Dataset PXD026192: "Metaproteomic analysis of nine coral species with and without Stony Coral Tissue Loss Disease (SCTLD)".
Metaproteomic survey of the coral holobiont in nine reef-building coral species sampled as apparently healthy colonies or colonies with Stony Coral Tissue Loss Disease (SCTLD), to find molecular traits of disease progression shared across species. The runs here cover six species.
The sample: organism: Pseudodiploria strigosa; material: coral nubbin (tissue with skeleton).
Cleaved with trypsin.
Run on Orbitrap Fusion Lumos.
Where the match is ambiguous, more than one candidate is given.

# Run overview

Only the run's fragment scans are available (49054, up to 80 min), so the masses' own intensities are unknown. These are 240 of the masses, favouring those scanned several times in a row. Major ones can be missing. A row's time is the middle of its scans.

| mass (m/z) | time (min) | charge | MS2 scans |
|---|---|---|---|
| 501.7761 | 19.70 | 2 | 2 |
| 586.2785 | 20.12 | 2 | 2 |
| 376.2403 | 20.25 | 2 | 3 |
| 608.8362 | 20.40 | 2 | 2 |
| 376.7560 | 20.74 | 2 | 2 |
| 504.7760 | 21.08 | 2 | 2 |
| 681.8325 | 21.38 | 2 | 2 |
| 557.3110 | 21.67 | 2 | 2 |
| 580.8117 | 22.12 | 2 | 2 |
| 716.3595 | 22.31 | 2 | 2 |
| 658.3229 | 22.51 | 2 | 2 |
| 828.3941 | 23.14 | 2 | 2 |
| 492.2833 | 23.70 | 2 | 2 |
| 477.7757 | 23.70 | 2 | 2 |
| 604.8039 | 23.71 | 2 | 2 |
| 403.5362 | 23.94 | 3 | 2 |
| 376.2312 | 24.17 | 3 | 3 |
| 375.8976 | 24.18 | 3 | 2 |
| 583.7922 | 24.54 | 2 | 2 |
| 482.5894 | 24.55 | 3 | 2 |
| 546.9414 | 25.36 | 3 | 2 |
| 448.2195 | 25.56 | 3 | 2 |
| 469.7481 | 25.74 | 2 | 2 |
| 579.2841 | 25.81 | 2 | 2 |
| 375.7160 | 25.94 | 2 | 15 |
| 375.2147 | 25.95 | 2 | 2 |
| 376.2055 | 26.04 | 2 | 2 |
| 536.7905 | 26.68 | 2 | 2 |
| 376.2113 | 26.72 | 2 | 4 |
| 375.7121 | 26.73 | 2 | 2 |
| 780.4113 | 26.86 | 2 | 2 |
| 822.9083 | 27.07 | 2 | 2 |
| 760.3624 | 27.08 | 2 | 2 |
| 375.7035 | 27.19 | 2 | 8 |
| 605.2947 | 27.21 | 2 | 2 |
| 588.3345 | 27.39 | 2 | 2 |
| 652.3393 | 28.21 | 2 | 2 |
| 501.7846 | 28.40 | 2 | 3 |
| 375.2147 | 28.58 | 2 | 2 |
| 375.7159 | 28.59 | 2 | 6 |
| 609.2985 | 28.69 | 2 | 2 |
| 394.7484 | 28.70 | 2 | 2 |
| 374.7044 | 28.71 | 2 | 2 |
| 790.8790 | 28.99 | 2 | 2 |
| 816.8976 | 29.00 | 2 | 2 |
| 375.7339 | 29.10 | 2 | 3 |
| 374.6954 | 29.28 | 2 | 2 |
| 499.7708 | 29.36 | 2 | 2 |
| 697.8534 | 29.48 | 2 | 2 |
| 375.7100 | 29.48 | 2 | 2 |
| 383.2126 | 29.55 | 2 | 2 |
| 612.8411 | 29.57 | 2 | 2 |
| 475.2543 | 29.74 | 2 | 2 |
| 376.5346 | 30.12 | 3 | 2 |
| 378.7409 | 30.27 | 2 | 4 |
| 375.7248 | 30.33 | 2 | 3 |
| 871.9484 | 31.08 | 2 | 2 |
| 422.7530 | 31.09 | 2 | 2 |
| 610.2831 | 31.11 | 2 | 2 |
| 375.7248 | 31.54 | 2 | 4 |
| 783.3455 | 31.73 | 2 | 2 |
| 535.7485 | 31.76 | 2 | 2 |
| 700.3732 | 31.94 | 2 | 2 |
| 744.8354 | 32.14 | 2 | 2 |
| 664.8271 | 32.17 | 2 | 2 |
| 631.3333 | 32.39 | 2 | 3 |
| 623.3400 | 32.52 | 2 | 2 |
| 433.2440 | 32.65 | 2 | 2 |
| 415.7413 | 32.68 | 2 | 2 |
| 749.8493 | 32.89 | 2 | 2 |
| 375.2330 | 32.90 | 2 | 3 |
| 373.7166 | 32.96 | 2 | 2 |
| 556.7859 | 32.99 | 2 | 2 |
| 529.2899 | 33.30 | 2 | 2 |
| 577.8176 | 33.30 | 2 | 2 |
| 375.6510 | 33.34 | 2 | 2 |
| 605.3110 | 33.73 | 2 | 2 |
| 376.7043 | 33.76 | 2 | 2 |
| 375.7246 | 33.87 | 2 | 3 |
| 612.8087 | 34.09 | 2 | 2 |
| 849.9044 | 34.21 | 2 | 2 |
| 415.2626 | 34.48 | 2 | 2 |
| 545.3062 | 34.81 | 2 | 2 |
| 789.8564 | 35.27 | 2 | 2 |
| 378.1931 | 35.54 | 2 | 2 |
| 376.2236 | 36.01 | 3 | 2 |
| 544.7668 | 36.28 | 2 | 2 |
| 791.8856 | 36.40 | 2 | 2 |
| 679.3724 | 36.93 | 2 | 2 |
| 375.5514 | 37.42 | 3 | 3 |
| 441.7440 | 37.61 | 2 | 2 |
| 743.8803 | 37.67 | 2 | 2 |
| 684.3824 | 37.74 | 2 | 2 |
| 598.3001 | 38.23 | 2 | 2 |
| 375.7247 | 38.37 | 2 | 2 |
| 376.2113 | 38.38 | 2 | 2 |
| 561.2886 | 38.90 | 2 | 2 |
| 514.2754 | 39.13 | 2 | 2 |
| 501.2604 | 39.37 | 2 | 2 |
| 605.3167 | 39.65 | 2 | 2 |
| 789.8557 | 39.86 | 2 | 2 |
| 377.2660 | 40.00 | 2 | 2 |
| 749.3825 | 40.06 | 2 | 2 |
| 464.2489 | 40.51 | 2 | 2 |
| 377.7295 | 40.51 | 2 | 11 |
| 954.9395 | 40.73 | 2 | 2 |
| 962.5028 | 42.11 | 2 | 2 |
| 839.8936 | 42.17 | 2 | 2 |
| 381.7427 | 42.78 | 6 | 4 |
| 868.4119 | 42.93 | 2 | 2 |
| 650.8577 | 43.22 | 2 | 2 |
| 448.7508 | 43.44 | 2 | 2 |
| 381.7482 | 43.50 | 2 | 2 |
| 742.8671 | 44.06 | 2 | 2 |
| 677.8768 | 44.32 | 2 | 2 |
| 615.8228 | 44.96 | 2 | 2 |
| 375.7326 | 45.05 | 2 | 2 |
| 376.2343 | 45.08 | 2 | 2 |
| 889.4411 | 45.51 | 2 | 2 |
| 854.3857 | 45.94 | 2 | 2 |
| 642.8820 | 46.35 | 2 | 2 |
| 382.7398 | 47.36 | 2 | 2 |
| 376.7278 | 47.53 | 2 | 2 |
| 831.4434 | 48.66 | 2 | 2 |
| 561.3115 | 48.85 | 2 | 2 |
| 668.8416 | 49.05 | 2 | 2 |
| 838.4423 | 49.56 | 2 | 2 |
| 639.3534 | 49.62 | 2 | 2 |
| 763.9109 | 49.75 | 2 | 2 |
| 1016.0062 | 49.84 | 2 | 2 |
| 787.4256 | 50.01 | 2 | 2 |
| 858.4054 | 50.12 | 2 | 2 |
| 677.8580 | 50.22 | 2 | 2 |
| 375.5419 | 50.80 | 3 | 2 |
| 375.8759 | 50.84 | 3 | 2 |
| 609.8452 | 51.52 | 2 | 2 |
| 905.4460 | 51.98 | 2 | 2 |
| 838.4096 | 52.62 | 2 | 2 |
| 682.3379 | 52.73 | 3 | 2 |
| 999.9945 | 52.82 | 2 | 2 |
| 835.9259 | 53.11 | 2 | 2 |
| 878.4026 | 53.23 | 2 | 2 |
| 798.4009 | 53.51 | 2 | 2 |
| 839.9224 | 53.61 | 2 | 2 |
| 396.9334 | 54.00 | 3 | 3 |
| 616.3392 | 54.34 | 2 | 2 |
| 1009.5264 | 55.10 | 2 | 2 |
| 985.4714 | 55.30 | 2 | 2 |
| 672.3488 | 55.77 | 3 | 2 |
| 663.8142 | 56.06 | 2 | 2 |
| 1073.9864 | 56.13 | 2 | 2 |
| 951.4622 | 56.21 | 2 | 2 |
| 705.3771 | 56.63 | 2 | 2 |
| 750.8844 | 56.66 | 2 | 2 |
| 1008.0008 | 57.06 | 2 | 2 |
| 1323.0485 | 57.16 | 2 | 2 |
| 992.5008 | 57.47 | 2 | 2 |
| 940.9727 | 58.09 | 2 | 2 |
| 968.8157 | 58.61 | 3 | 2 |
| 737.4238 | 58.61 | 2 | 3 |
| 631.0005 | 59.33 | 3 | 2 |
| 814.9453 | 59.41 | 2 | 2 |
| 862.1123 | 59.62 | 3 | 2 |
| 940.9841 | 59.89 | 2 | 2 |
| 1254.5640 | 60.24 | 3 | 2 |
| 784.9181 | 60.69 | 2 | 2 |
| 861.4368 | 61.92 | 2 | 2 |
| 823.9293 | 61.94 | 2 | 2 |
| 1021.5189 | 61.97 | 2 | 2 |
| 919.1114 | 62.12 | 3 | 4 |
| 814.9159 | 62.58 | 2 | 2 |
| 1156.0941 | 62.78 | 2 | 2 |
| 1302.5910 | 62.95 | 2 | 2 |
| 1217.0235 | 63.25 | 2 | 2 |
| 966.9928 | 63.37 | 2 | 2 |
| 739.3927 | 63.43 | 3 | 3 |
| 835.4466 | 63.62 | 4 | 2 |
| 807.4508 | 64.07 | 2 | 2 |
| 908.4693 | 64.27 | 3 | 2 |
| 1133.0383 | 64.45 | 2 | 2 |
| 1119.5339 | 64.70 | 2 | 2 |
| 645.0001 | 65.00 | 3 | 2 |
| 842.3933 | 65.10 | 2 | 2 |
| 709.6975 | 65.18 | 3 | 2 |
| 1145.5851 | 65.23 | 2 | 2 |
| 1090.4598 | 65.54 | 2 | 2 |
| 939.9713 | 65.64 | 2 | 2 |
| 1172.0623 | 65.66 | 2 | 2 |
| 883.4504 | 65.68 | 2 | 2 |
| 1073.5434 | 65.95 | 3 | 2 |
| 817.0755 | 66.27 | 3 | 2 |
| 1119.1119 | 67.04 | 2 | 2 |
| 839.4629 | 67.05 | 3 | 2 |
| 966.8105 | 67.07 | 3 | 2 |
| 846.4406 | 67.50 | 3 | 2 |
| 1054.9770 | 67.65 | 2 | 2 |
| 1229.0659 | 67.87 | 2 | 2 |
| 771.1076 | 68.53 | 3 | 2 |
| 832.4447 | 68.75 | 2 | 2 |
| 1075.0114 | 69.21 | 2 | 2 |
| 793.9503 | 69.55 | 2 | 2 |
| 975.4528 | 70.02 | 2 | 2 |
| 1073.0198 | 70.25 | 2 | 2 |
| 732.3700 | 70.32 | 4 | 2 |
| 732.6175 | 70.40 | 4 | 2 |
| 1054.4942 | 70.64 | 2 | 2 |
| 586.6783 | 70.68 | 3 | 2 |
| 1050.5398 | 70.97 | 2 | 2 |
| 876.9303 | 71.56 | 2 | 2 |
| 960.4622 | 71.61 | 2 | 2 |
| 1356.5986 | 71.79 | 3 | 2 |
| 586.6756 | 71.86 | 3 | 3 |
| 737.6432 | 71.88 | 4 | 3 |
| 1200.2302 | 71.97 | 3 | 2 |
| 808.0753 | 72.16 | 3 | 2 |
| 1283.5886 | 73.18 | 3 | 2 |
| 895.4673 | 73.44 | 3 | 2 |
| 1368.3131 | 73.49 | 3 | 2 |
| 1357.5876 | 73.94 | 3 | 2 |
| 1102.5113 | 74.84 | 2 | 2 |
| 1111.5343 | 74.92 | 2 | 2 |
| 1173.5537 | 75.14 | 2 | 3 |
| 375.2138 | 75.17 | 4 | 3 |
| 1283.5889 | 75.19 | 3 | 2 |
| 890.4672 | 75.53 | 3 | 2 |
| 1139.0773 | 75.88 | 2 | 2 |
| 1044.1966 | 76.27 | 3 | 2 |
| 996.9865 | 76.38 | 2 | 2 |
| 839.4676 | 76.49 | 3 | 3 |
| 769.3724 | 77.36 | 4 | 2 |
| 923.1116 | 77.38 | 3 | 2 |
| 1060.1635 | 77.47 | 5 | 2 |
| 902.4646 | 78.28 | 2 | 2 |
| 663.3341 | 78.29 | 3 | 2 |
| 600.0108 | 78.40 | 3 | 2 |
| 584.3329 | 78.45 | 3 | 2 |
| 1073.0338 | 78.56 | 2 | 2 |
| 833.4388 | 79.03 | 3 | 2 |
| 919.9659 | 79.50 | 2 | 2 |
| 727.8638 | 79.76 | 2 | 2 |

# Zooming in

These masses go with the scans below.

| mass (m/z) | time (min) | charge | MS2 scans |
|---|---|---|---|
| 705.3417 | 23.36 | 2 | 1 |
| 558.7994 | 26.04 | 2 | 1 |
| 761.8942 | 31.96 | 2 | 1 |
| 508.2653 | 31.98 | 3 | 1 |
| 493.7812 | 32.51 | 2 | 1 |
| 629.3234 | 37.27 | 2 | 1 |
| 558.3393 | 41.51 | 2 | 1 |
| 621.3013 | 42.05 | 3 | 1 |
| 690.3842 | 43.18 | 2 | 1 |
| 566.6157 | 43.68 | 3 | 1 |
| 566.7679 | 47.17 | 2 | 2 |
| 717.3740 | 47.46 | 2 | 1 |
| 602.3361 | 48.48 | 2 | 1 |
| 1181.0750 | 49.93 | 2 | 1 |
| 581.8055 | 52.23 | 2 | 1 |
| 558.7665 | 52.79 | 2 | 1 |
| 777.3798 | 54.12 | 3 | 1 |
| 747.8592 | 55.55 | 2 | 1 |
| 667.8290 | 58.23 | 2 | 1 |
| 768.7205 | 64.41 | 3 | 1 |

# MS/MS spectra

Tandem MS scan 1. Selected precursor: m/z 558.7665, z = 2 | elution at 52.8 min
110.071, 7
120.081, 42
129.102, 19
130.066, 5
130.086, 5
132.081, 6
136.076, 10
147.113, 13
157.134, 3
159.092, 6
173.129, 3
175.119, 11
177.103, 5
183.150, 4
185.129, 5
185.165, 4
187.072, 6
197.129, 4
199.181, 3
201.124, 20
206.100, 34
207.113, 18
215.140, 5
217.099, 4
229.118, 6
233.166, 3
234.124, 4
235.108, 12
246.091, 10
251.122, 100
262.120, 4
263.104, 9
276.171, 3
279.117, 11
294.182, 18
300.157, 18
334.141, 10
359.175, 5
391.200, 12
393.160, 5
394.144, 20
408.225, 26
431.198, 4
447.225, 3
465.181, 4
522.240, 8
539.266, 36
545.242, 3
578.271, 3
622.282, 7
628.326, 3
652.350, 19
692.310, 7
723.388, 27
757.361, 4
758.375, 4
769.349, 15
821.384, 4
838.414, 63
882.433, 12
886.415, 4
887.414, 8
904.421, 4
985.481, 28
Top hit: MFDAIMNFK, firm, 99%
Matched peaks: 147.11 y1 +K | 294.18 y2 +F | 408.23 y3 +N | 539.27 y4 +M | 652.35 y5 +I | 723.39 y6 +A | 838.41 y7 +D | 985.48 y8 +F | 279.12 b2 +MF | 394.14 b3 +D | 465.18 b4 +A | 578.27 b5 +I | 129.10 y1-H2O | 130.09 y1-NH3 | 276.17 y2-H2O | 391.20 y3-NH3 | 522.24 y4-NH3 | 821.38 y7-NH3 | 251.12 a2 | 157.13 AI-CO internal | 185.13 AI internal | 187.07 DA internal | 234.12 NF-CO internal | 235.11 FD-CO internal | 246.09 MN internal | 262.12 NF internal | 263.10 FD internal | 300.16 DAI internal | 334.14 FDA internal | 359.18 IMN internal | 393.16 MNF internal | 431.20 DAIM internal | 447.23 FDAI internal | 120.08 imm F

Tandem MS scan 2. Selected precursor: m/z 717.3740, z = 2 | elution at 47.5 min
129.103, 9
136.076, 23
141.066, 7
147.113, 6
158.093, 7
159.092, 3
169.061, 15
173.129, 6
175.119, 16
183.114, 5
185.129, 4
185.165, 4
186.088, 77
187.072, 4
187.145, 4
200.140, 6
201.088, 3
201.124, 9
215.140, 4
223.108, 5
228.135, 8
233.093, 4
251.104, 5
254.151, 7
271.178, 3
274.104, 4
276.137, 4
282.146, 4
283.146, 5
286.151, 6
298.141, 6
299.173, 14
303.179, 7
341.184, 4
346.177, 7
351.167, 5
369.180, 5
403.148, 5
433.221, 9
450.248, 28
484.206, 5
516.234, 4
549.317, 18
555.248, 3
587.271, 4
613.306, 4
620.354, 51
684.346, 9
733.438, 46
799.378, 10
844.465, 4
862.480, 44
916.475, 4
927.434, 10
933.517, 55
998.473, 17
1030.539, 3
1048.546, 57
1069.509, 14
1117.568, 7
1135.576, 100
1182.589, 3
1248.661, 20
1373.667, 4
Top hit: ANLSDAEIAVFQR, firm, 99%
Matched peaks: 175.12 y1 +R | 303.18 y2 +Q | 450.25 y3 +F | 549.32 y4 +V | 620.35 y5 +A | 733.44 y6 +I | 862.48 y7 +E | 933.52 y8 +A | 1048.55 y9 +D | 1135.58 y10 +S | 1248.66 y11 +L | 186.09 b2 +AN | 299.17 b3 +L | 286.15 y2-NH3 | 433.22 y3-NH3 | 844.47 y7-H2O | 1030.54 y9-H2O | 1117.57 y10-H2O | 169.06 b2-NH3 | 282.15 b3-NH3 | 369.18 b4-NH3 | 484.21 b5-NH3 | 555.25 b6-NH3 | 158.09 a2 | 271.18 a3 | 173.13 LS-CO internal | 183.11 LS-H2O internal | 185.13 IA internal | 187.07 DA internal | 200.14 NL-CO internal | 201.09 AE internal | 201.12 LS internal | 228.14 NL internal | 274.10 SDA internal | 276.14 FQ internal | 403.15 SDAE internal

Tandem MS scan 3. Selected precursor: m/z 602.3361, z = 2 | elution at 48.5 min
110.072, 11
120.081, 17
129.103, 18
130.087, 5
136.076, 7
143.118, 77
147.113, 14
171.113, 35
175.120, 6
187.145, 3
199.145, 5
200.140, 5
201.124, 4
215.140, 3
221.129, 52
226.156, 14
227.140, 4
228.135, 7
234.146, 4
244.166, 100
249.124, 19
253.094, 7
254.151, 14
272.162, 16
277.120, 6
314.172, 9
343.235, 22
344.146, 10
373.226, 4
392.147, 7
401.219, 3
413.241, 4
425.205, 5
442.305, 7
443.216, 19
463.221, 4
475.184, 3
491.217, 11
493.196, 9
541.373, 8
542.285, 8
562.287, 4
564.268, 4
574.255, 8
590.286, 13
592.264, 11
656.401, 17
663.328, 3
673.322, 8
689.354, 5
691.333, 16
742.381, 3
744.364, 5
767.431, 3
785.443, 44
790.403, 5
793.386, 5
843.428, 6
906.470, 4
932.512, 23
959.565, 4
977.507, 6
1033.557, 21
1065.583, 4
Top hit: GLTFEDVVVPK, firm, 99%
Matched peaks: 147.11 y1 +K | 244.17 y2 +P | 343.24 y3 +V | 442.31 y4 +V | 541.37 y5 +V | 656.40 y6 +D | 785.44 y7 +E | 932.51 y8 +F | 1033.56 y9 +T | 171.11 b2 +GL | 272.16 b3 +T | 129.10 y1-H2O | 130.09 y1-NH3 | 226.16 y2-H2O | 227.14 y2-NH3 | 767.43 y7-H2O | 254.15 b3-H2O | 401.22 b4-H2O | 744.36 b7-H2O | 843.43 b8-H2O | 143.12 a2 | 187.15 LT-CO internal | 199.15 VV internal | 215.14 LT internal | 221.13 TF-CO internal | 249.12 TF internal | 277.12 FE internal | 314.17 DVV internal | 344.15 EDV internal | 392.15 FED internal | 413.24 DVVV internal | 443.22 EDVV internal | 491.22 FEDV internal | 493.20 TFED internal | 120.08 imm F

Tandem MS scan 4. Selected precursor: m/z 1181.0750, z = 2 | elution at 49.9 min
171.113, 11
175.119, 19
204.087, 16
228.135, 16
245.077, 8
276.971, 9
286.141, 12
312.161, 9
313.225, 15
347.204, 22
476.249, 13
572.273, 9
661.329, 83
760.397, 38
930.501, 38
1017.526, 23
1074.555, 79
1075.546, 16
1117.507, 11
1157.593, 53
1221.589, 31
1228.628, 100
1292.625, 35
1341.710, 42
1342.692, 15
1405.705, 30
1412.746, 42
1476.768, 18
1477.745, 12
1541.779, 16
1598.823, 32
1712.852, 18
Top hit: GLGLDENGEALAM[+15.9949]GSGLVGQETAR, firm, 99%
Matched peaks: 175.12 y1 +R | 347.20 y3 +TA | 476.25 y4 +E | 661.33 y6 +GQ | 760.40 y7 +V | 930.50 y9 +GL | 1017.53 y10 +S | 1074.56 y11 +G | 1221.59 y12 +M[+15.9949] | 1292.63 y13 +A | 1405.71 y14 +L | 1476.77 y15 +A | 171.11 b2 +GL | 228.14 b3 +G | 1157.59 y12-CH4SO | 1228.63 y13-CH4SO | 1341.71 y14-CH4SO | 1412.75 y15-CH4SO | 1598.82 y17-CH4SO | 1712.85 y18-CH4SO | 245.08 DE internal | 286.14 GLD internal

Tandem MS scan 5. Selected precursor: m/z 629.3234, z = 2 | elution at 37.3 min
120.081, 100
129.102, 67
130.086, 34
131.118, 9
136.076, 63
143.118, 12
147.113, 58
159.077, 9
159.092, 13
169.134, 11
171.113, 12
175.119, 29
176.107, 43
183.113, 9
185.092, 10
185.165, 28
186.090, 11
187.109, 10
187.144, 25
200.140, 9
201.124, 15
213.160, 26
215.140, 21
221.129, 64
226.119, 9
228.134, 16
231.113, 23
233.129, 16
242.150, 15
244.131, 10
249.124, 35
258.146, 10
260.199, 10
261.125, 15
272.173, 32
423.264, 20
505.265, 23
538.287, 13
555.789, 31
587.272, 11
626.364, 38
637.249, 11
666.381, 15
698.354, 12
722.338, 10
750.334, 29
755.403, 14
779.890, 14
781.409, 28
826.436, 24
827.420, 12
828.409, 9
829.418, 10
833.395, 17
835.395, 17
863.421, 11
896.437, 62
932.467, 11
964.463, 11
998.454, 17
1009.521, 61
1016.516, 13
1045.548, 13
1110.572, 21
Top hit: FTLDDKDYIK, firm, 99%
Matched peaks: 147.11 y1 +K | 260.20 y2 +I | 423.26 y3 +Y | 538.29 y4 +D | 666.38 y5 +K | 781.41 y6 +D | 896.44 y7 +D | 1009.52 y8 +L | 505.27 y8²⁺ | 1110.57 y9 +T | 555.79 y9²⁺ | 249.12 b2 +FT | 835.40 b7 | 998.45 b8 +Y | 129.10 y1-H2O | 130.09 y1-NH3 | 231.11 b2-H2O | 221.13 a2 | 187.14 TL-CO internal | 215.14 TL internal | 244.13 DK internal | 120.08 imm F | 136.08 imm Y

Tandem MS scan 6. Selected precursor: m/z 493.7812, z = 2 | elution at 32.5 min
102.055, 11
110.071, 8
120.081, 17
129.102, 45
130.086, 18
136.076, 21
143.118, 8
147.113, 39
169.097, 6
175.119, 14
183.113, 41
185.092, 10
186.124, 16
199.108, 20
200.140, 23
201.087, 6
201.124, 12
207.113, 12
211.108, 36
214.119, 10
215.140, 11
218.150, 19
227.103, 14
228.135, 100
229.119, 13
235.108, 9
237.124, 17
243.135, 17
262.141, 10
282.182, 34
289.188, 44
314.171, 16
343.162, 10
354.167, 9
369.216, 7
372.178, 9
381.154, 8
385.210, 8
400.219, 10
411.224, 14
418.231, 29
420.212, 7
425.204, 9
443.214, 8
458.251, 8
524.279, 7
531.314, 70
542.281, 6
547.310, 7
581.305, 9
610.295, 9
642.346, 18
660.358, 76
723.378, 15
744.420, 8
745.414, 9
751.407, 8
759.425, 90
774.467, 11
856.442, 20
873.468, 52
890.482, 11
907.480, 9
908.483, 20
Top hit: LNVELEAAK, firm, 99%
Matched peaks: 147.11 y1 +K | 218.15 y2 +A | 289.19 y3 +A | 418.23 y4 +E | 531.31 y5 +L | 660.36 y6 +E | 759.43 y7 +V | 873.47 y8 +N | 228.14 b2 +LN | 129.10 y1-H2O | 130.09 y1-NH3 | 201.12 y2-NH3 | 400.22 y4-H2O | 642.35 y6-H2O | 856.44 y8-NH3 | 211.11 b2-NH3 | 751.41 b7-H2O | 200.14 a2 | 186.12 NV-CO internal | 201.09 EA internal | 214.12 NV internal | 215.14 EL-CO internal | 229.12 VE internal | 243.14 EL internal | 314.17 LEA internal | 343.16 NVE internal | 354.17 ELE-H2O internal | 372.18 ELE internal | 385.21 LEAA internal | 443.21 ELEA internal | 102.06 imm E

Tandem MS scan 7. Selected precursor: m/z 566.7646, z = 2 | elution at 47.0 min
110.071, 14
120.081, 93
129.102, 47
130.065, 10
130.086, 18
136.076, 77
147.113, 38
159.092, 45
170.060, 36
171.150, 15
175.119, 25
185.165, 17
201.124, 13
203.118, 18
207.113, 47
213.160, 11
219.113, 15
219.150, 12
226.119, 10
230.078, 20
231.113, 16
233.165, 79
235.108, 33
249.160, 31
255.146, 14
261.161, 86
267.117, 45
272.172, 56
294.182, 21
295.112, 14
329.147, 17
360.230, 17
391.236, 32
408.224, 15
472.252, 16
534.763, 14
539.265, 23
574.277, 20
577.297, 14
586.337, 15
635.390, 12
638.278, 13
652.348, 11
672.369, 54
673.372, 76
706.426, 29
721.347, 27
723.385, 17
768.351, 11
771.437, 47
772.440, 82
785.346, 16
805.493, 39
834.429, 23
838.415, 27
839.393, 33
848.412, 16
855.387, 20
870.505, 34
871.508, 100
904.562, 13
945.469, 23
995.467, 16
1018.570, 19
Against scan 1, this peptide measures about 16.00 Da heavier. The peaks in common include that scan's y1, y2, y3, y4, y5, y6 and y7. Moved by the same mass: scan 1's b2 to 295.11.
Top hit: M[+15.9949]FDAIMNFK, firm, 99%
Matched peaks: 147.11 y1 +K | 294.18 y2 +F | 408.22 y3 +N | 539.27 y4 +M | 652.35 y5 +I | 723.39 y6 +A | 838.42 y7 +D | 295.11 b2 +M[+15.9949]F | 129.10 y1-H2O | 130.09 y1-NH3 | 231.11 b2-CH4SO | 267.12 a2 | 534.76 precursor-CH4SO²⁺ | 120.08 imm F

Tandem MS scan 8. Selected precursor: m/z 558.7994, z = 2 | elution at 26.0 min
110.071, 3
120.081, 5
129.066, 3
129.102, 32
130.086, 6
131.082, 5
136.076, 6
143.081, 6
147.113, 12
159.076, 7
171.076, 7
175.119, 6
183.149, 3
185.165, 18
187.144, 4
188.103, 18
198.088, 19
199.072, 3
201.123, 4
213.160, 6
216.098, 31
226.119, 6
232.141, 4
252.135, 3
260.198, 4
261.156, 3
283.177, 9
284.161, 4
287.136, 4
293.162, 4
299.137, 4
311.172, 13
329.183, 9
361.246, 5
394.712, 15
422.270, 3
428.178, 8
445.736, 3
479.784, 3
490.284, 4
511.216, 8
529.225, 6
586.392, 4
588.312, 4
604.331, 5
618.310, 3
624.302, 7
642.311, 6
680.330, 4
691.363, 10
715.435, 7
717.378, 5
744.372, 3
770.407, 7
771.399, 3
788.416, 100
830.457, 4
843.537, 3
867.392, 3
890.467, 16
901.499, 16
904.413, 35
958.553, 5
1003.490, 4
Top hit: NTLPSNETLK, firm, 99%
Matched peaks: 147.11 y1 +K | 260.20 y2 +L | 361.25 y3 +T | 490.28 y4 +E | 604.33 y5 +N | 691.36 y6 +S | 788.42 y7 +P | 394.71 y7²⁺ | 901.50 y8 +L | 216.10 b2 +NT | 329.18 b3 +L | 129.10 y1-H2O | 130.09 y1-NH3 | 770.41 y7-H2O | 198.09 b2-H2O | 199.07 b2-NH3 | 311.17 b3-H2O | 188.10 a2 | 299.14 PSN internal | 428.18 PSNE internal | 529.23 PSNET internal | 642.31 PSNETL internal

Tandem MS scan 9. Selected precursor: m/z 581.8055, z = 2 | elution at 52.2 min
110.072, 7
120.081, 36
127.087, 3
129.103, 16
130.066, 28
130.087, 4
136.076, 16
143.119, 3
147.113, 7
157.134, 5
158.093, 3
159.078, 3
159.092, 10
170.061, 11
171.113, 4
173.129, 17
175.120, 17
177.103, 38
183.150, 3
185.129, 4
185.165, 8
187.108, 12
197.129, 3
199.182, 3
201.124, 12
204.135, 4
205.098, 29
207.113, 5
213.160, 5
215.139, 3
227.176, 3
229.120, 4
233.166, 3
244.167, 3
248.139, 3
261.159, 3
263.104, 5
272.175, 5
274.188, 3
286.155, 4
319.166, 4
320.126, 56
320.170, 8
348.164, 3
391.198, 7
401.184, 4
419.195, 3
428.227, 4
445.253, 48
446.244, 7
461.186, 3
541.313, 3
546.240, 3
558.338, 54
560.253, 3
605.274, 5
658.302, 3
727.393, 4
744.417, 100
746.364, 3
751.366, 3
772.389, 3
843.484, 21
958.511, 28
Top hit: GFDVWLGNVR, firm, 99%
Matched peaks: 175.12 y1 +R | 274.19 y2 +V | 445.25 y4 +GN | 558.34 y5 +L | 744.42 y6 +W | 843.48 y7 +V | 958.51 y8 +D | 205.10 b2 +GF | 320.13 b3 +D | 419.20 b4 +V | 605.27 b5 +W | 158.09 y1-NH3 | 428.23 y4-NH3 | 541.31 y5-NH3 | 727.39 y6-NH3 | 401.18 b4-H2O | 177.10 a2 | 391.20 a4 | 143.12 LG-CO internal | 171.11 LG internal | 263.10 FD internal | 286.16 VW internal | 120.08 imm F | 159.09 imm W

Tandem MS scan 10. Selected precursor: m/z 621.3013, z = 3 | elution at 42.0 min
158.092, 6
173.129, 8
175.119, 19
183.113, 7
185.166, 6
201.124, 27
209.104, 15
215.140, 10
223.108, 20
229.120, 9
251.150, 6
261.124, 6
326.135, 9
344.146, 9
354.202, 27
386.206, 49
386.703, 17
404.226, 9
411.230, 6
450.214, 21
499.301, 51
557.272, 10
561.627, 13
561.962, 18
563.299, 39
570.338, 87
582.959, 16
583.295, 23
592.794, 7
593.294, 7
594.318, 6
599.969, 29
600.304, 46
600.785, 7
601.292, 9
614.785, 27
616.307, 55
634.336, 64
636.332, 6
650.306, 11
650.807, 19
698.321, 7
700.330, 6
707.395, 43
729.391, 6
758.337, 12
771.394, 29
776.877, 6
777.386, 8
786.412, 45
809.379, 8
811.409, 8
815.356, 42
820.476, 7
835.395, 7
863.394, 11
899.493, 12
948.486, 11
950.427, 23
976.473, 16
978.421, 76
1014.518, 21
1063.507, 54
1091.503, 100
Top hit: not identified

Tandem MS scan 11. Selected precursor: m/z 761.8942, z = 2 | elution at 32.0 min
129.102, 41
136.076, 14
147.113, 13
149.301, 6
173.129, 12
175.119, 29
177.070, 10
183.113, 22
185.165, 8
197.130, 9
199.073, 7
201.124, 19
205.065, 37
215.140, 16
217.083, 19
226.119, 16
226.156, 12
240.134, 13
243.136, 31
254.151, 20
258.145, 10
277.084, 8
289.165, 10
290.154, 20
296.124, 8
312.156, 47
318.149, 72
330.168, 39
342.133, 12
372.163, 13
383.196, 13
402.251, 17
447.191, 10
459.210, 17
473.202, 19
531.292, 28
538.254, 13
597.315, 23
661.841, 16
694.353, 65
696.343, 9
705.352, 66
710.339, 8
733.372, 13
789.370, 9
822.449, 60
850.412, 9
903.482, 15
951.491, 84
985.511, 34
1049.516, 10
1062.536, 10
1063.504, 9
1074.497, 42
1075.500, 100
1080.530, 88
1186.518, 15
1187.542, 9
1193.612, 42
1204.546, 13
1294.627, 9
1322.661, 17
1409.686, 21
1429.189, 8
Top hit: LSELEEKYEINR, firm, 99%
Matched peaks: 175.12 y1 +R | 289.17 y2 +N | 402.25 y3 +I | 531.29 y4 +E | 694.35 y5 +Y | 822.45 y6 +K | 951.49 y7 +E | 1080.53 y8 +E | 1193.61 y9 +L | 597.32 y9²⁺ | 1322.66 y10 +E | 661.84 y10²⁺ | 1409.69 y11 +S | 705.35 y11²⁺ | 201.12 b2 +LS | 330.17 b3 +E | 1062.54 y8-H2O | 1063.50 y8-NH3 | 696.34 y11-H2O²⁺ | 183.11 b2-H2O | 312.16 b3-H2O | 173.13 a2 | 199.07 SE-H2O internal | 215.14 EL-CO internal | 217.08 SE internal | 240.13 EK-H2O internal | 243.14 EL internal | 258.15 EK internal | 459.21 SELE internal | 136.08 imm Y

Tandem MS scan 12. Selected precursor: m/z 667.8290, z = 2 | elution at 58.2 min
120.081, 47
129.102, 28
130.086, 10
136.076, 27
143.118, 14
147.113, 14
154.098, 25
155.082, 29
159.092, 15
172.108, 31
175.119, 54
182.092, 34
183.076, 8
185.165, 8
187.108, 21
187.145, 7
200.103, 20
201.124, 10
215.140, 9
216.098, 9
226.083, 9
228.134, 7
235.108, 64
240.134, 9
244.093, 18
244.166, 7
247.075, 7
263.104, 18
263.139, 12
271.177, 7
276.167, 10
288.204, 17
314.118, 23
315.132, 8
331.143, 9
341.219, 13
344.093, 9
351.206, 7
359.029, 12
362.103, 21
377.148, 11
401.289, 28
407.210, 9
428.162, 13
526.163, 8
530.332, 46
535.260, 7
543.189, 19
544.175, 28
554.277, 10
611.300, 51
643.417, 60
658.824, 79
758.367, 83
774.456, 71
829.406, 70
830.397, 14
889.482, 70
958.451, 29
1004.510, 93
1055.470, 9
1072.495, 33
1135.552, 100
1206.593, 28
Top hit: unassigned

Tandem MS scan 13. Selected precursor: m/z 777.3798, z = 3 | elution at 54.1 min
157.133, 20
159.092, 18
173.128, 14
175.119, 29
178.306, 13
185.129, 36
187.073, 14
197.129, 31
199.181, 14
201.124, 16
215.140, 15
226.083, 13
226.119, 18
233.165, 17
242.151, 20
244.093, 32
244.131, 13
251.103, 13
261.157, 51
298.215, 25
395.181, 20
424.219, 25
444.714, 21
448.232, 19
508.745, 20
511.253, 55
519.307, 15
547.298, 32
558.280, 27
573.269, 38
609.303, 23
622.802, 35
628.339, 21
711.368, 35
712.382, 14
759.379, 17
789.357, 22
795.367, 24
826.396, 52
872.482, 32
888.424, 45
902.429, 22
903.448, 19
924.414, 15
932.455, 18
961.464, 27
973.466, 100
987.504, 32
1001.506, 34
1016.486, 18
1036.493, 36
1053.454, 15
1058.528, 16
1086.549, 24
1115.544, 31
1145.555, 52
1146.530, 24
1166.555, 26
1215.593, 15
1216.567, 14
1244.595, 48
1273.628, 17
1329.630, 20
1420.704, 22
Top hit: VPVNHPDEINEIFDSISYNK, good, 90%
Matched peaks: 261.16 y2 +NK | 424.22 y3 +Y | 511.25 y4 +S | 711.37 y6 +SI | 826.40 y7 +D | 973.47 y8 +F | 1086.55 y9 +I | 1215.59 y10 +E | 1329.63 y11 +N | 197.13 b2 +VP | 547.30 b5 +VNH | 759.38 b7 +PD | 888.42 b8 +E | 444.71 b8²⁺ | 1001.51 b9 +I | 1115.54 b10 +N | 558.28 b10²⁺ | 1244.60 b11 +E | 622.80 b11²⁺ | 244.13 y2-NH3 | 519.31 a5 | 173.13 SI-CO internal | 201.12 SI internal | 226.08 NE-H2O internal | 244.09 NE internal | 251.10 SY internal | 448.23 PVNH internal

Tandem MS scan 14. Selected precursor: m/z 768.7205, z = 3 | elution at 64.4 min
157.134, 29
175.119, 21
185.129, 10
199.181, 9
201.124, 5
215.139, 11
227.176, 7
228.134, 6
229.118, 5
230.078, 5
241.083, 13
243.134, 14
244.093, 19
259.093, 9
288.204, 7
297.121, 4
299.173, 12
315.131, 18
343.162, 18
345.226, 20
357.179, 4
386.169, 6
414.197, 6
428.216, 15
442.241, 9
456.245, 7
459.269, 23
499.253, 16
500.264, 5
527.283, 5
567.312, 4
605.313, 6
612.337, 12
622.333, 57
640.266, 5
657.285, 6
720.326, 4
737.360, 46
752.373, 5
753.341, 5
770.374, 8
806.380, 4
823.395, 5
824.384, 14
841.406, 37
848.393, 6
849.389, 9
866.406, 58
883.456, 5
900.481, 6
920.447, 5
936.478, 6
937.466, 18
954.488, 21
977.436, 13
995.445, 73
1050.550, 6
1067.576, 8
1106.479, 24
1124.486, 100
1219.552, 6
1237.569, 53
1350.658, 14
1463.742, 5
Top hit: no confident match

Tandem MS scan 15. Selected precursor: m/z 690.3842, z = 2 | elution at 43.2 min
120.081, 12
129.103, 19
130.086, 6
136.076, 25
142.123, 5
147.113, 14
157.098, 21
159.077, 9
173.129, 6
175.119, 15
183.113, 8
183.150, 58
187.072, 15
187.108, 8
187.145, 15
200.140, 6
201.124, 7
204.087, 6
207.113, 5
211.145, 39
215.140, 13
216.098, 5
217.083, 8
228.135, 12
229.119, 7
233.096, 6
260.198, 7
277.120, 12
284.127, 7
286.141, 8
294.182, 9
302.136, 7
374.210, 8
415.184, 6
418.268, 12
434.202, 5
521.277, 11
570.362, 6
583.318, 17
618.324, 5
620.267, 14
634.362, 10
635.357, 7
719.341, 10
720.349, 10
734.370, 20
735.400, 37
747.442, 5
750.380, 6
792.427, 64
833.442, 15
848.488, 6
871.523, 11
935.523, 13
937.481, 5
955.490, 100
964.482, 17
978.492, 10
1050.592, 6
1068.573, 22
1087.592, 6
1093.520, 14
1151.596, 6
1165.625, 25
Top hit: LTPLYGPGYTGLK, firm, 99%
Matched peaks: 147.11 y1 +K | 260.20 y2 +L | 418.27 y4 +TG | 735.40 y7 +PGY | 792.43 y8 +G | 955.49 y9 +Y | 1068.57 y10 +L | 1165.63 y11 +P | 583.32 y11²⁺ | 215.14 b2 +LT | 129.10 y1-H2O | 130.09 y1-NH3 | 937.48 y9-H2O | 294.18 b3-H2O | 187.15 a2 | 159.08 TG internal | 183.15 PL-CO internal | 211.15 PL internal | 374.21 PLY internal | 136.08 imm Y
Likely also present: VGASESTLLNM[+15.9949]LK, 2+, precursor 689.87. Ions: 157.10 b2 | 228.14 b3 | 521.28 y4 | 634.36 y5 | 747.44 y6 | 848.49 y7 | 935.52 y8 | 1151.60 y10

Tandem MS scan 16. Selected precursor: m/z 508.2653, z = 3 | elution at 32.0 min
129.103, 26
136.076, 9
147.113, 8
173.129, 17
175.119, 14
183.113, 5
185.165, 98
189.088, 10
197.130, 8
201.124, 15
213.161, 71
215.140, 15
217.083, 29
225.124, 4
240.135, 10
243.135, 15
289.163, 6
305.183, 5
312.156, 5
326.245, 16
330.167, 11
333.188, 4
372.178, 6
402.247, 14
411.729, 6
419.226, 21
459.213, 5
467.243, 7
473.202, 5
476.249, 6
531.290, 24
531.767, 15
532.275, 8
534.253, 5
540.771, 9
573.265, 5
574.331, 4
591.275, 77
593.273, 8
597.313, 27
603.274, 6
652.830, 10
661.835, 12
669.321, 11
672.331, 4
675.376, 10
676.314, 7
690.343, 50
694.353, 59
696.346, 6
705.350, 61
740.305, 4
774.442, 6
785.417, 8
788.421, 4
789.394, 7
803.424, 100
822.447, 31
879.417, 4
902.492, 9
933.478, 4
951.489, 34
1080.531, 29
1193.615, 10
The same neutral mass as scan 11, at another charge and at about the same time. Recurring here: scan 11's y5, y6, y7, y8, y9, y9²⁺, y10²⁺ and y11²⁺.
Top hit: LSELEEKYEINR, firm, 99%
Matched peaks: 175.12 y1 +R | 289.16 y2 +N | 402.25 y3 +I | 531.29 y4 +E | 694.35 y5 +Y | 822.45 y6 +K | 411.73 y6²⁺ | 951.49 y7 +E | 476.25 y7²⁺ | 1080.53 y8 +E | 540.77 y8²⁺ | 1193.62 y9 +L | 597.31 y9²⁺ | 661.84 y10²⁺ +E | 705.35 y11²⁺ +S | 201.12 b2 +LS | 330.17 b3 +E | 933.48 y7-H2O | 467.24 y7-H2O²⁺ | 531.77 y8-H2O²⁺ | 652.83 y10-H2O²⁺ | 696.35 y11-H2O²⁺ | 183.11 b2-H2O | 312.16 b3-H2O | 173.13 a2 | 372.18 ELE internal | 459.21 SELE internal | 136.08 imm Y

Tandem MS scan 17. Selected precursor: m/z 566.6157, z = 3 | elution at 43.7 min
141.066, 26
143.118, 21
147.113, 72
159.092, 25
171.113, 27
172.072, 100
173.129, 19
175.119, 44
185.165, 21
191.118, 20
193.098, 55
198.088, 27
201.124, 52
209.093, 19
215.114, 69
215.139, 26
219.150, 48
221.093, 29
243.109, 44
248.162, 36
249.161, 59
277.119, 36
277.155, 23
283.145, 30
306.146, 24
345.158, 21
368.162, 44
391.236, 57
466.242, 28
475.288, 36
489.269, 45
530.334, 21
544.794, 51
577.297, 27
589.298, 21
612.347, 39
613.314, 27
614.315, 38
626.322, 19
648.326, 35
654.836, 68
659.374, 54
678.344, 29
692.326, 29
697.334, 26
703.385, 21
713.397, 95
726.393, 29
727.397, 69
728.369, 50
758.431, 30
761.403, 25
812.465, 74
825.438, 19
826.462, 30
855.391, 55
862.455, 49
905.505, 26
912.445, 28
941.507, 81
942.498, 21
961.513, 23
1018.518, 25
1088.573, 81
Top hit: not identified

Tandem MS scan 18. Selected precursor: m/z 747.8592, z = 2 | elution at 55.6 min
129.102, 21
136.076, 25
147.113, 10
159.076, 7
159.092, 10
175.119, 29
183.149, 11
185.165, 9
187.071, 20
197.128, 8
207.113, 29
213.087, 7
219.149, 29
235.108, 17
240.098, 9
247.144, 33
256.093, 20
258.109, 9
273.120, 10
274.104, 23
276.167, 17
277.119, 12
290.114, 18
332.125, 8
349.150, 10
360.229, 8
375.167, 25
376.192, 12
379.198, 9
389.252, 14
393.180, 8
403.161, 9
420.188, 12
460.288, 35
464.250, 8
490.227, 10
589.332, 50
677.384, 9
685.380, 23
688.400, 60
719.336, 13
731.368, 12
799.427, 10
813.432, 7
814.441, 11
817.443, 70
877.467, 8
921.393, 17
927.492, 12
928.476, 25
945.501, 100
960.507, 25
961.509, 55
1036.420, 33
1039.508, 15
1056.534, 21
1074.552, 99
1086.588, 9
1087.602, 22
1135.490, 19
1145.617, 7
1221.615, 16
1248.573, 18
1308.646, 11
Top hit: FVLVDSDVEDNSR, firm, 99%
Matched peaks: 175.12 y1 +R | 376.19 y3 +NS | 719.34 y6 +VED | 921.39 y8 +SD | 1036.42 y9 +D | 1135.49 y10 +V | 1248.57 y11 +L | 247.14 b2 +FV | 360.23 b3 +L | 219.15 a2

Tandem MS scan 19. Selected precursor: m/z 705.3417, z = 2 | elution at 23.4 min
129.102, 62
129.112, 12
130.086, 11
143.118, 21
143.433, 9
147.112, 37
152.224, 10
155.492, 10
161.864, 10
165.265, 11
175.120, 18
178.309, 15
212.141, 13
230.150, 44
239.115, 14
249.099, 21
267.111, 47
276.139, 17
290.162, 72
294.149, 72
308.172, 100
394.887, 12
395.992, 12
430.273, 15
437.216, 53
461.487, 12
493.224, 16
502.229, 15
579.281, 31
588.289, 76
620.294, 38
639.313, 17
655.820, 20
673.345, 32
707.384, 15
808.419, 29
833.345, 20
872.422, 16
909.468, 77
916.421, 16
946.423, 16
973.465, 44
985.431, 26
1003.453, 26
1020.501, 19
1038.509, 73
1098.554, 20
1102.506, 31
Top hit: GIHETTYNSIM[+15.9949]K, firm, 99%
Matched peaks: 147.11 y1 +K | 294.15 y2 +M[+15.9949] | 872.42 y7 | 973.47 y8 +T | 1102.51 y9 +E | 620.29 y10²⁺ +H | 308.17 b3 +GIH | 437.22 b4 +E | 639.31 b6 +TT | 916.42 b8 +YN | 1003.45 b9 +S | 502.23 b9²⁺ | 129.10 y1-H2O | 130.09 y1-NH3 | 230.15 y2-CH4SO | 276.14 y2-H2O | 808.42 y7-CH4SO | 909.47 y8-CH4SO | 1038.51 y9-CH4SO | 588.29 y10-CH4SO²⁺ | 290.16 b3-H2O | 985.43 b9-H2O | 493.22 b9-H2O²⁺ | 143.12 a2 | 673.35 precursor-CH4SO²⁺ | 239.12 HE-CO internal | 249.10 HE-H2O internal | 267.11 HE internal

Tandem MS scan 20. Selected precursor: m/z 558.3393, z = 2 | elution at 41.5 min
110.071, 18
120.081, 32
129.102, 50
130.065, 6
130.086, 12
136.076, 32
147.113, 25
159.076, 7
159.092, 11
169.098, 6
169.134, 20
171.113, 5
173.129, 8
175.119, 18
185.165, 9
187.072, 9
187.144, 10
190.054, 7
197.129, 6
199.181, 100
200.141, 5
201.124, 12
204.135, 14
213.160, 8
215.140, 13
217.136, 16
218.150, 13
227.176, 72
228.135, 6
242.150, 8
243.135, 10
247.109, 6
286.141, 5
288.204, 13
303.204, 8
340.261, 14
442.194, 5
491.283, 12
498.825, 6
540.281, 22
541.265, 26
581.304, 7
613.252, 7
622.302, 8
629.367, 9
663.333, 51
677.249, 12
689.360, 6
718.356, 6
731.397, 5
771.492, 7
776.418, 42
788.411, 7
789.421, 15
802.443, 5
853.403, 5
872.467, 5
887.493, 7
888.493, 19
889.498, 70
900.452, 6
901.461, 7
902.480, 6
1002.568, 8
Top hit: IILIGDSTVGK, firm, 99%
Matched peaks: 147.11 y1 +K | 204.14 y2 +G | 303.20 y3 +V | 491.28 y5 +ST | 663.33 y7 +GD | 776.42 y8 +I | 889.50 y9 +L | 227.18 b2 +II | 340.26 b3 +L | 129.10 y1-H2O | 130.09 y1-NH3 | 872.47 y9-NH3 | 199.18 a2 | 171.11 IG internal | 173.13 TV-CO internal | 201.12 TV internal | 286.14 IGD internal

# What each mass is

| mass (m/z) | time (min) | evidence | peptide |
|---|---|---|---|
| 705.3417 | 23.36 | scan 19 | GIHETTYNSIM[+15.9949]K |
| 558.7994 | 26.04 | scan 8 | NTLPSNETLK |
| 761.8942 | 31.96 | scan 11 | LSELEEKYEINR |
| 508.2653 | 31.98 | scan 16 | LSELEEKYEINR |
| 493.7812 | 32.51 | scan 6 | LNVELEAAK |
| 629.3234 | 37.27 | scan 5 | FTLDDKDYIK |
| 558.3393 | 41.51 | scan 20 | IILIGDSTVGK |
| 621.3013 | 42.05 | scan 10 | not assigned |
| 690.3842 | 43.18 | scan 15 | LTPLYGPGYTGLK |
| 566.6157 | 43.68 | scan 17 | not assigned |
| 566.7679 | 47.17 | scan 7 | M[+15.9949]FDAIMNFK |
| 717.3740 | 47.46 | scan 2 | ANLSDAEIAVFQR |
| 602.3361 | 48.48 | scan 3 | GLTFEDVVVPK |
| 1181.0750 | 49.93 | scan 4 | GLGLDENGEALAM[+15.9949]GSGLVGQETAR |
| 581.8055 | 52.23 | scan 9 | GFDVWLGNVR |
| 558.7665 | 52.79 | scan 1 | MFDAIMNFK |
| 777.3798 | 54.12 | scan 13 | VPVNHPDEINEIFDSISYNK |
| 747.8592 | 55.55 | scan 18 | FVLVDSDVEDNSR |
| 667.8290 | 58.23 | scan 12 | not assigned |
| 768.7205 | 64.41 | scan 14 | not assigned |